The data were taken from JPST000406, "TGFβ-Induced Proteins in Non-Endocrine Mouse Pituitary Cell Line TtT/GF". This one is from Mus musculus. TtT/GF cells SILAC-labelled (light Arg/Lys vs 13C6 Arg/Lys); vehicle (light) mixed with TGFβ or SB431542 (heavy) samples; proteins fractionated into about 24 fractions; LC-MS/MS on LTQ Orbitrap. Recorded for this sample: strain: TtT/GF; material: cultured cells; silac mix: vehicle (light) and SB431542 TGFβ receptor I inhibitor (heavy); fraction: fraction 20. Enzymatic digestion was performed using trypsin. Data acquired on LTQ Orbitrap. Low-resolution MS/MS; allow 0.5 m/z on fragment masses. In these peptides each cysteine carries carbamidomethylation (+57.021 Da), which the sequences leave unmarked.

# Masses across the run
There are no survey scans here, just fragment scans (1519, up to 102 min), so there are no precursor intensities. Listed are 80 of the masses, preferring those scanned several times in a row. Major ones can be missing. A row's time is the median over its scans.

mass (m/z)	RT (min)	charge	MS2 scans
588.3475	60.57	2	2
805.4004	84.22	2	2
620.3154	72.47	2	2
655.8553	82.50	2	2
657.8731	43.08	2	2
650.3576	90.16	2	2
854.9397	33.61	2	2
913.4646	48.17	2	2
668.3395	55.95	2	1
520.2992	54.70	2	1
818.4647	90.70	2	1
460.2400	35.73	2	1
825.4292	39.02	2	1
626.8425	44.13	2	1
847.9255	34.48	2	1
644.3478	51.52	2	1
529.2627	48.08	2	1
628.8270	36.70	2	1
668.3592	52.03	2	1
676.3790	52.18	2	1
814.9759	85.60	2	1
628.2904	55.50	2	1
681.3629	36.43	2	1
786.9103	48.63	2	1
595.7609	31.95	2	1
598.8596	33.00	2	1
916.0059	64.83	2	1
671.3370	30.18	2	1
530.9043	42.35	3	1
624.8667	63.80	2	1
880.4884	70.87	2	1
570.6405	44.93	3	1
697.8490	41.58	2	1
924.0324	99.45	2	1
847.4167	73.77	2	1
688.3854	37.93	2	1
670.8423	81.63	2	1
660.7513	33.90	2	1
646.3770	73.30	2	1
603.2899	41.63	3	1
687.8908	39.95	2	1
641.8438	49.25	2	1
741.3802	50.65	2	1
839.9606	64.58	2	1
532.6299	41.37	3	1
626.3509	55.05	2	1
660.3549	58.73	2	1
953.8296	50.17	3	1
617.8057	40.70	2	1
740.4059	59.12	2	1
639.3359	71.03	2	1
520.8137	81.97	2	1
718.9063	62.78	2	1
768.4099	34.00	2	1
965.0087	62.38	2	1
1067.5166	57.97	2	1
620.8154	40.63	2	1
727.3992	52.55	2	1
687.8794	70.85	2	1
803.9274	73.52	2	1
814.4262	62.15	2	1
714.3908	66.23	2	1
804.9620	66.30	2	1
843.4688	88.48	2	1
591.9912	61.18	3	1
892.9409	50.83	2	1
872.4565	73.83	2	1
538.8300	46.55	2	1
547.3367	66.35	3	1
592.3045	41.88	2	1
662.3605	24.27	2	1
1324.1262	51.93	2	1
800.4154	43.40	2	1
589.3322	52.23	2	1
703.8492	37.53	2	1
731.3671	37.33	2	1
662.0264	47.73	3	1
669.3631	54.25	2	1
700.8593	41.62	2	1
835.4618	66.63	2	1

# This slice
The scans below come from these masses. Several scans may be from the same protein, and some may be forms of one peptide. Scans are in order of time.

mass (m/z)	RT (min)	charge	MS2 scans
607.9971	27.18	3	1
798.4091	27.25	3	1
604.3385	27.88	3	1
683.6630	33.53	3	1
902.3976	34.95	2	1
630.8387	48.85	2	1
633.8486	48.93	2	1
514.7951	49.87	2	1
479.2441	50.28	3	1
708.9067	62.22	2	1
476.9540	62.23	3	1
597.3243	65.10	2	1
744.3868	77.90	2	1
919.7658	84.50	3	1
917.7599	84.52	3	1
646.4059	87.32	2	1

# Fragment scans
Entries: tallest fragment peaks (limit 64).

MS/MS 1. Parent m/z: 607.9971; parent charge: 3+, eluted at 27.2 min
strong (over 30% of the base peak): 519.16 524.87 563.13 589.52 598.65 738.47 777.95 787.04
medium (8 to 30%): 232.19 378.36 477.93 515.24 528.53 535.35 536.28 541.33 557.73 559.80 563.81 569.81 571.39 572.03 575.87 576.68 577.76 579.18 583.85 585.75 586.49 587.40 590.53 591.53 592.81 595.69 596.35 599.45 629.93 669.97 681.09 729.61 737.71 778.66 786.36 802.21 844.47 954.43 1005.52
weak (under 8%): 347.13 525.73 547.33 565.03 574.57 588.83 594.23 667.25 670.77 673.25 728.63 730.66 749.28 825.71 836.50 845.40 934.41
Ions assigned: y7^2 at 378.36, y13^2 at 669.97, y15^2 +PH at 787.04, y16^3 +K(+6) at 569.81, b9 at 954.43, b9^2 at 477.93, b13^2 at 681.09, y15-18^2 at 777.95, b8-17 at 836.50, b11^2 or y11^2 at 563.13, b14-18^2 or y14-18^2 at 729.61, y14^2 or b14^2 at 738.47
Top hit: DK(+6)PHVNVGTIGHVDHGK(+6)
Est. probability: 0.98

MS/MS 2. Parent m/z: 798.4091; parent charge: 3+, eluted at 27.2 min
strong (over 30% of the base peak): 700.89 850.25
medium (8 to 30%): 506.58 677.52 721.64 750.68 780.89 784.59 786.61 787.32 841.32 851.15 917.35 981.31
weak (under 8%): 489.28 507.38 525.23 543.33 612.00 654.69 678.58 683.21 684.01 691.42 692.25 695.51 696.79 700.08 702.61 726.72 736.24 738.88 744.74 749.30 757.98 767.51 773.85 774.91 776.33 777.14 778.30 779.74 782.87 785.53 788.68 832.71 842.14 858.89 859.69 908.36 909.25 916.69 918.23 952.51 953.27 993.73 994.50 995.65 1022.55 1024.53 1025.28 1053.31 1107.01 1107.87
Ions assigned: y6 at 677.52, y9^2 +ATR(+6) at 506.58, y14^2 at 757.98, y16^2 +PS at 850.25, y17^2 +K(+6) at 917.35, y18^2 +A at 952.51, y19^2 +G at 981.31, y20^2 +S at 1024.53, y22^3 +GG at 721.64, y23^3 +S at 750.68, b12 at 994.50, b19^2 at 858.89, b24^2 at 1107.01, y6 M+1 at 678.58, b12 M+1 at 995.65
Top hit: GSSGGSGAK(+6)PSDTASEATR(+6)PATLNR(+6)
Est. probability: 0.99

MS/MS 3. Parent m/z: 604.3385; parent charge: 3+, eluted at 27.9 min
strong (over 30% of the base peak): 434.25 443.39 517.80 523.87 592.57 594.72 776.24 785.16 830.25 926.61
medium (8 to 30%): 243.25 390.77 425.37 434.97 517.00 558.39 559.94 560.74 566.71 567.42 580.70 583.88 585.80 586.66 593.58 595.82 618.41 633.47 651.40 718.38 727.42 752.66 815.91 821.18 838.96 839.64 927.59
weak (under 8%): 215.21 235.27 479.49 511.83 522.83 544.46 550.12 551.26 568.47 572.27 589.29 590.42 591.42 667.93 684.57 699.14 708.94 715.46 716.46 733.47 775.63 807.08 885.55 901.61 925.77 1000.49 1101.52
Ions assigned: y5 at 651.40, y7 +PH at 885.55, y7^2 at 443.39, y8^2 +H at 511.83, y12^2 at 727.42, y13^2 +D at 785.16, y13^3 at 523.87, y14^3 +E at 566.71, b2 +LE at 243.25, b5 +DTV at 558.39, b8 +K(+6)PH at 926.61, b10^2 +PH at 580.70, b14^2 at 830.25, y5-18 at 633.47, y7-18^2 at 434.25, y9-18^2 at 551.26, y10-18^2 at 618.41, y11-18^2 at 667.93, y12-18^2 at 718.38, b13-18^2 at 752.66, b14-18^2 at 821.18, a2 at 215.21, y9^2 or y14-18^3 at 560.74, b8 M+1 at 927.59
Top hit: LEDTVK(+6)PHPHFLTHK(+6)
Est. probability: 0.99

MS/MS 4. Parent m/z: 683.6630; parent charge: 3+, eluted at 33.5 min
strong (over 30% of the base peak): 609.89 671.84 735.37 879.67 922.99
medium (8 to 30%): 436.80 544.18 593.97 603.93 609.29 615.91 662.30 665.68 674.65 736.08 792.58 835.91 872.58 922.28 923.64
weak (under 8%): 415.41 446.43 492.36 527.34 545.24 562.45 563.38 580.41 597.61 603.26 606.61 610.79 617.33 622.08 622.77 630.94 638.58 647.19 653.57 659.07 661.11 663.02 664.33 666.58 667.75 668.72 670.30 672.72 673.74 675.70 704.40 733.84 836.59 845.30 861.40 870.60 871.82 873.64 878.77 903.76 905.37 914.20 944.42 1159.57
Ions assigned: y5 at 617.33, y6 +S at 704.40, y8 +PA at 872.58, y8^2 at 436.80, y10^2 +SQ at 544.18, y11^2 +V at 593.97, y14^2 +PSV at 735.37, y15^2 +N at 792.58, y16^2 +S at 835.91, y17^2 +S at 879.67, y18^2 +S at 922.99, y18^3 at 615.91, y18-18^3 at 609.89, y8 M+1 at 873.64
Top hit: GFSSSNPSVVSQPASSDPHR(+6)
Est. probability: 0.99

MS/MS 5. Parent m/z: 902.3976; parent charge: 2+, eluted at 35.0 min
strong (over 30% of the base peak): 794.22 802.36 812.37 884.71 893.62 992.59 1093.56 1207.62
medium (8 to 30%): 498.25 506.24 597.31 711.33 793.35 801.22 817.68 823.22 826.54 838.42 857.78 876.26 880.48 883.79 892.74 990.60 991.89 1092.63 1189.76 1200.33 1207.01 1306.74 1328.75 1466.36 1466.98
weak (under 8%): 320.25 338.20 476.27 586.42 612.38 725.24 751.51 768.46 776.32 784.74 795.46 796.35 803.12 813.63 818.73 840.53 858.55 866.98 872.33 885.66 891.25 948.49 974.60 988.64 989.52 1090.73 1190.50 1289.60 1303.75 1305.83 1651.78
Ions assigned: y3 +CYK(+6) at 476.27, y5 +FQ at 751.51, y6 +S at 838.42, y8 +PG at 992.59, y9 +T at 1093.56, y10 +N at 1207.62, y11 +V at 1306.74, y13^2 +HC at 802.36, y14^2 +E at 866.98, b3 +AEH at 338.20, b4 +C at 498.25, b5 +V at 597.31, b6 +N at 711.33, b7 +T at 812.37, b12 at 1328.75, b14 +CY at 1651.78, b14^2 at 826.54, y4-18 at 586.42, y8-18 at 974.60, y10-17 at 1190.50, y11-17 at 1289.60, b3-18 at 320.25, b9-18 at 948.49, prec-18^2 at 893.62
Top hit: AEHCVNTPGSFQCYK(+6)
Est. probability: 0.99

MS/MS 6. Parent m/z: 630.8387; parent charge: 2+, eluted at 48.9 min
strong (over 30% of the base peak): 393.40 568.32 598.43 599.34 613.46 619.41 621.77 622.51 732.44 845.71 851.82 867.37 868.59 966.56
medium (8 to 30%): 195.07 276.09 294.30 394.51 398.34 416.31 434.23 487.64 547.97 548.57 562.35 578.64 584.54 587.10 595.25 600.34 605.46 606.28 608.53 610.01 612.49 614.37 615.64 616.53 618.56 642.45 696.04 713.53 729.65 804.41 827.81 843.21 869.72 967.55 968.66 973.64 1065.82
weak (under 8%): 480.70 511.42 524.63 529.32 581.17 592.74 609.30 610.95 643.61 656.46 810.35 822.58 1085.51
Ions assigned: y2 +TR at 276.09, y4 +SA at 434.23, y5 +N at 548.57, y6 +A at 619.41, y7 +L at 732.44, y8 +L at 845.71, y9 +Q at 973.64, y9^2 at 487.64, b3 +WTQ at 416.31, b4 +L at 529.32, b5 +L at 642.45, b6 +A at 713.53, b3-18 at 398.34, b4-18 at 511.42, b7-17 at 810.35, prec-18^2 at 621.77
Top hit: WTQLLANSATR
Est. probability: 0.99

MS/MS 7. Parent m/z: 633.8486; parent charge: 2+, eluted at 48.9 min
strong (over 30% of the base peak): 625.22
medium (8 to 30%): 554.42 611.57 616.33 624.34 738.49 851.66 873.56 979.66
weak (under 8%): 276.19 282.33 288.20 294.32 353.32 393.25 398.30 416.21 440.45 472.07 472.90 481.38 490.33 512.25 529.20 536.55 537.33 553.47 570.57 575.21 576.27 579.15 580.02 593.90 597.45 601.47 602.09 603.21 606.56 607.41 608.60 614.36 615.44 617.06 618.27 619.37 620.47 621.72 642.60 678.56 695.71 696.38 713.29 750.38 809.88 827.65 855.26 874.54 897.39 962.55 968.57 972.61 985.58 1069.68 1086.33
Against scan 6, this peptide measures about 6.02 Da heavier. Recurring here: that scan's b3, b4 and b5. Shifted by that mass: scan 6's y2 to 282.33, y4 to 440.45, y5 to 554.42, y7 to 738.49, y8 to 851.66.
Ions assigned: y2 +TR(+6) at 282.33, y3 +A at 353.32, y4 +S at 440.45, y5 +N at 554.42, y7 +LA at 738.49, y8 +L at 851.66, y9 +Q at 979.66, y9^2 at 490.33, b3 +WTQ at 416.21, b4 +L at 529.20, b5 +L at 642.60, b7 +AN at 827.65, b9 +SA at 985.58, y5-17 at 537.33, y6-18 at 607.41, b3-18 at 398.30, b5-18 at 624.34, b6-17 at 696.38
Top hit: WTQLLANSATR(+6)
Est. probability: 0.99

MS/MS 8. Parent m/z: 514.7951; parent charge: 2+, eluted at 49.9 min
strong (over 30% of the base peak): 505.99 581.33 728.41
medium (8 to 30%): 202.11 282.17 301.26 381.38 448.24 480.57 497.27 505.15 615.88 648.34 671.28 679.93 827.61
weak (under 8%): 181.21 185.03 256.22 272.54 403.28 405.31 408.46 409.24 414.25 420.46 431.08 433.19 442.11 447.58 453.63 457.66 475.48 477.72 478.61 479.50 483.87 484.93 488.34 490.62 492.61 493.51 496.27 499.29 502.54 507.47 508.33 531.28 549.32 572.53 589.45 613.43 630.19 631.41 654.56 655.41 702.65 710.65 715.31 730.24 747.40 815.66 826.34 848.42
Ions assigned: y1 +R(+6) at 181.21, y2 +T at 282.17, y3 +V at 381.38, y4 +V at 480.57, y5 +T at 581.33, y6 +F at 728.41, y7 +V at 827.61, b2 +SN at 202.11, b3 +V at 301.26, b4 +F at 448.24, b5 +T at 549.32, b6 +V at 648.34, b7 +V at 747.40, b8 +T at 848.42, b2-17 at 185.03, b5-18 at 531.28, prec-18^2 at 505.99
Top hit: SNVFTVVTR(+6)
Est. probability: 0.99

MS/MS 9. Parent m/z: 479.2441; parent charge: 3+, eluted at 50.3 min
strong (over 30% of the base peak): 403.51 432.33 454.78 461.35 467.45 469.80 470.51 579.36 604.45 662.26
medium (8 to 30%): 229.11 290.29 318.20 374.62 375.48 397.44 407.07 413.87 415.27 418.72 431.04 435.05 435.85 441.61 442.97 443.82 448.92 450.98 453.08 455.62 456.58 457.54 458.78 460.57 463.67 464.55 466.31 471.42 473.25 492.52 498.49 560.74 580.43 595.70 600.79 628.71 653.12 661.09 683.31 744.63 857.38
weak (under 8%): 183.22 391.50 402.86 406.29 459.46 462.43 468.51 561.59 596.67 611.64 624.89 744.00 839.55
Ions assigned: y2 +HR(+6) at 318.20, y3 +N at 432.33, y4 +F at 579.36, y4^2 at 290.29, y7^2 +SGL at 418.72, y8^2 +F at 492.52, y9^2 +H at 560.74, y10^2 +S at 604.45, y10^3 at 403.51, y11^2 +D at 662.26, b2 +LD at 229.11, b4 +SH at 453.08, b8 at 857.38, b8-18 at 839.55, y4 M+1 at 580.43
Top hit: LDSHFSGLFNHR(+6)
Est. probability: 0.99

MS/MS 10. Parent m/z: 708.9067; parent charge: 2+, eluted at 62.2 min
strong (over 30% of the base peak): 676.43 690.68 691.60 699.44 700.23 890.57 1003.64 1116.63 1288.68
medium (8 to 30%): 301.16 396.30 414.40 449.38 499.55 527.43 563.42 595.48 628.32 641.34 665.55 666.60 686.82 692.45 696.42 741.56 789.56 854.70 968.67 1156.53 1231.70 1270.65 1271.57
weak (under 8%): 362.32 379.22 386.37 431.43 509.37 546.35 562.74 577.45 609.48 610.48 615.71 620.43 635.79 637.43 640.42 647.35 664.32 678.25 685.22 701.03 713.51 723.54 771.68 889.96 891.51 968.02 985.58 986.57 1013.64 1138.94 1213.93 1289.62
Ions assigned: y3 +TNK at 362.32, y4 +S at 449.38, y5 +N at 563.42, y6 +L at 676.43, y7 +L at 789.56, y8 +T at 890.57, y9 +L at 1003.64, y10 +I at 1116.63, y11 +D at 1231.70, y12 +G at 1288.68, b3 +KGD at 301.16, b4 +I at 414.40, b5 +L at 527.43, b6 +T at 628.32, b7 +L at 741.56, b8 +L at 854.70, b9 +N at 968.67, b11 +ST at 1156.53, b12 +N at 1270.65, y4-18 at 431.43, y5-17 at 546.35, y9-18 at 985.58, y9-17 at 986.57, b4-18 at 396.30, b5-18 at 509.37, b6-18 at 610.48, b7-18 at 723.54, a5 at 499.55, a7 at 713.51, prec-18^2 at 700.23, y8 M+1 at 891.51, y12 M+1 at 1289.62
Top hit: KGDILTLLNSTNK
Est. probability: 0.99

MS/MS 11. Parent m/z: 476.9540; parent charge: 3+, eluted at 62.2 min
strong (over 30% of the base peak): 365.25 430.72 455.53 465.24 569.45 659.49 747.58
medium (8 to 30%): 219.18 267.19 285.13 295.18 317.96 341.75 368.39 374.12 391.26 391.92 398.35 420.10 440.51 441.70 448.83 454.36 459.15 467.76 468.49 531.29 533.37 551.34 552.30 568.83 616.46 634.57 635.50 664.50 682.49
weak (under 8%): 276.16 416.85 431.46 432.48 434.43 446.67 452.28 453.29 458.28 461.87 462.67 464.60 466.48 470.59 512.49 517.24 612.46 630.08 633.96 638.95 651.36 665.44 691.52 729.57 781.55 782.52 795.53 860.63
Ions assigned: y2 +NK(+6) at 267.19, y3 +T at 368.39, y4 +S at 455.53, y5 +N at 569.45, y6 +L at 682.49, y6^2 at 341.75, y7 +L at 795.53, y7^2 at 398.35, y8^2 +T at 448.83, b5 at 533.37, b6 +T at 634.57, b6^2 at 317.96, b7 +L at 747.58, b8 +L at 860.63, b8^2 at 430.72, b10^2 +NS at 531.29, y5-18 at 551.34, b6-18 at 616.46, b7-18 at 729.57, b7-18^2 at 365.25, b6 M+1 at 635.50
Top hit: K(+6)GDILTLLNSTNK(+6)
Est. probability: 0.99

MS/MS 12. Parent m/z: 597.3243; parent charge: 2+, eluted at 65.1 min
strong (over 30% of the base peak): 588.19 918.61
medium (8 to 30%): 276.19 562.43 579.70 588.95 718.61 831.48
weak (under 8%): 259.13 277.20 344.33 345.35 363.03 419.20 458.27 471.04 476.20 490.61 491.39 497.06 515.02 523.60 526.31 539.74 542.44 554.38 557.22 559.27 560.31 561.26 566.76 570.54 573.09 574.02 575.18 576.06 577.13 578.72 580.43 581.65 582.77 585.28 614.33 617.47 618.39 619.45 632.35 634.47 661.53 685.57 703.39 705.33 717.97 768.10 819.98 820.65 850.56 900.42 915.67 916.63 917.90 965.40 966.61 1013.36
Ions assigned: y4 at 562.43, y5 +R at 718.61, y6 +L at 831.48, y7 +S at 918.61, b3 +STS at 276.19, b5 +SL at 476.20, b6 +R at 632.35, b8 +RQ at 916.63, b5-18 at 458.27, b6-18 at 614.33, prec-18^2 at 588.19
Top hit: STSSLRRQMK
Est. probability: 0.45
Competing matches: other (0.55)

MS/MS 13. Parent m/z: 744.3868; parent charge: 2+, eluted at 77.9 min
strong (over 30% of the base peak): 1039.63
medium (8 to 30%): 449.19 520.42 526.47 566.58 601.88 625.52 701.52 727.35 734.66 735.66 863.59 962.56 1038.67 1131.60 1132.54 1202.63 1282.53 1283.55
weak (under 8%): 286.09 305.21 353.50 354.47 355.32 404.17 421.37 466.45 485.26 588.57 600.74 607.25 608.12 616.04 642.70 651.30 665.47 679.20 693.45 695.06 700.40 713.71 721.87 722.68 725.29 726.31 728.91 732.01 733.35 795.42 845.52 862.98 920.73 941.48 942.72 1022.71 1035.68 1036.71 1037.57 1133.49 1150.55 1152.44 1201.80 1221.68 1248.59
Ions assigned: y5 at 526.47, y6 +V at 625.52, y8 +GI at 795.42, y10 +PF at 1039.63, y10^2 at 520.42, y11 +Y at 1202.63, y11^2 at 601.88, b3 +GEV at 286.09, b4 +Y at 449.19, b6 +PF at 693.45, b8 +GI at 863.59, b9 +V at 962.56, b11 +GM at 1150.55, b12 +A at 1221.68, b8-18 at 845.52, a4 at 421.37, a6 at 665.47
Top hit: GEVYPFGIVGMANK(+6)
Est. probability: 0.99

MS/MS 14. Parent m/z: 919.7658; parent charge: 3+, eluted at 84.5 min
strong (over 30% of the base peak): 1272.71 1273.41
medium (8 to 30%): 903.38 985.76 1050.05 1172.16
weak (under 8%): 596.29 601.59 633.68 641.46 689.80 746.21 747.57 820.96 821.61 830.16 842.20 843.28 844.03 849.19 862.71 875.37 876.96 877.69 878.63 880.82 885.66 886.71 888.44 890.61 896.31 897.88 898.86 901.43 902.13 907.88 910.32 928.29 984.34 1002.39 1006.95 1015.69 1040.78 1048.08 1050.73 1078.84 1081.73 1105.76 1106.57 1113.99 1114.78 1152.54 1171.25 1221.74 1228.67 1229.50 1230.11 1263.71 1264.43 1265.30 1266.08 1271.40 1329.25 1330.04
Ions assigned: y8 at 901.43, y14^2 at 820.96, y15^2 +D at 878.63, y17^2 +DV at 985.76, y18^2 +E at 1050.05, y19^2 +E at 1114.78, y20^2 +D at 1172.16, y21^2 +D at 1229.50, y22^2 +S at 1273.41, b8 at 903.38, b11 +VDF at 1264.43, b11 M+1 at 1265.30
Top hit: VLSDDEEDVDFDIIHNANDTFTVK(+6)
Est. probability: 0.99

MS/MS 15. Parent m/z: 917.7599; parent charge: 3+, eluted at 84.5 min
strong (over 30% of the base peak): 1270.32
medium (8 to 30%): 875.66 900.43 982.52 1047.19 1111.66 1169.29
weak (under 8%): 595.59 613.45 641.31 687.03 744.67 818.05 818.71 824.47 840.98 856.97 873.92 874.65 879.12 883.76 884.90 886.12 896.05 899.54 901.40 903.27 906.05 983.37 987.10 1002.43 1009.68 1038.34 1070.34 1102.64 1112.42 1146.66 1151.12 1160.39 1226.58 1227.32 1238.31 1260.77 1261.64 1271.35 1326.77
Against scan 14, the neutral mass is about 6.02 Da lighter. Moved by the same mass, divided by the ion's charge: that scan's y15^2 to 875.66, y17^2 to 982.52, y18^2 to 1047.19, y19^2 to 1111.66, y20^2 to 1169.29.
Ions assigned: y5 at 595.59, y12^2 at 687.03, y13^2 +D at 744.67, y15^2 +DF at 875.66, y17^2 +DV at 982.52, y18^2 +E at 1047.19, y19^2 +E at 1111.66, y20^2 +D at 1169.29, y21^2 +D at 1226.58, y22^2 +S at 1270.32, y23^2 +L at 1326.77, y23^3 at 884.90, y19-18^2 at 1102.64
Top hit: VLSDDEEDVDFDIIHNANDTFTVK
Est. probability: 0.99

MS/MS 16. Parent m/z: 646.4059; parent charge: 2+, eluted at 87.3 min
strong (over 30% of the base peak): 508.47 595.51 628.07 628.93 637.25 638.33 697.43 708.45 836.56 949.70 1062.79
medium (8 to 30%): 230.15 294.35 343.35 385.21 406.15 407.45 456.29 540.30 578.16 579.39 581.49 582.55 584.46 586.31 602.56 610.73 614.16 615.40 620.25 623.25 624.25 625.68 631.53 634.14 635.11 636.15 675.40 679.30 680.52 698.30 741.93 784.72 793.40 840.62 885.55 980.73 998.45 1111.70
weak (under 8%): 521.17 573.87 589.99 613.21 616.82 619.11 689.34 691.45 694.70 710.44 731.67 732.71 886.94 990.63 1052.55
Ions assigned: y2 +LR(+6) at 294.35, y3 +L at 407.45, y4 +T at 508.47, y5 +S at 595.51, y6 +L at 708.45, y7 +Q at 836.56, y8 +I at 949.70, y9 +L at 1062.79, b2 +TQ at 230.15, b3 +L at 343.35, b4 +I at 456.29, b5 +Q at 584.46, b6 +L at 697.43, b8 +ST at 885.55, b9 +L at 998.45, b10 +L at 1111.70, y6-17 at 691.45, b6-18 at 679.30, b6-17 at 680.52, b9-18 at 980.73, prec-18^2 at 637.25, b6 M+1 at 698.30
Top hit: TQLIQLSTLLR(+6)
Est. probability: 0.99

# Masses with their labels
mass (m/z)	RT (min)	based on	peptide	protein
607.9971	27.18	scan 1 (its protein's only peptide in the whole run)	DK(+6)PHVNVGTIGHVDHGK(+6)	Tufm (rests on one peptide)
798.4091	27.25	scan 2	GSSGGSGAK(+6)PSDTASEATR(+6)PATLNR(+6)	Eif4g1
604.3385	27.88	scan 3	LEDTVK(+6)PHPHFLTHK(+6)	Myo1c
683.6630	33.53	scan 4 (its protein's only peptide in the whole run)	GFSSSNPSVVSQPASSDPHR(+6)	Dab2 (rests on one peptide)
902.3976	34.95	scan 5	AEHCVNTPGSFQCYK(+6)	Fbln2
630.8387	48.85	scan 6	WTQLLANSATR	Sptan1
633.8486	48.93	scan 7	WTQLLANSATR(+6)	Sptan1
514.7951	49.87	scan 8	SNVFTVVTR(+6)	Flnb
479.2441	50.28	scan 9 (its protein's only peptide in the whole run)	LDSHFSGLFNHR(+6)	Trim47 (rests on one peptide)
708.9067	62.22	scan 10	KGDILTLLNSTNK	Sptan1
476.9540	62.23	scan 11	K(+6)GDILTLLNSTNK(+6)	Sptan1
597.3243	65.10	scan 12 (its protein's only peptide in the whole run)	STSSLRRQMK (only a guess)	Epn1, if the peptide is right (rests on one peptide)
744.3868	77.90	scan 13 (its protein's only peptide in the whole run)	GEVYPFGIVGMANK(+6)	Csde1 (rests on one peptide)
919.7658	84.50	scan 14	VLSDDEEDVDFDIIHNANDTFTVK(+6)	Flnb
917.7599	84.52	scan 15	VLSDDEEDVDFDIIHNANDTFTVK	Flnb
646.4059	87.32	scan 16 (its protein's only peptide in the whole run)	TQLIQLSTLLR(+6)	Tbc1d15 (rests on one peptide)

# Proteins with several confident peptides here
- Scans 6, 7, 10 and 11: 2 peptides of Spectrin alpha chain, non-erythrocytic 1 (Sptan1, P16546). These scans cover residues 990-1002 and 2065-2075 of its 2472 residues.
- Scans 8, 14 and 15: 2 peptides of Filamin-B (Flnb, Q80X90). These scans cover residues 787-810 and 1346-1354 of its 2602 residues.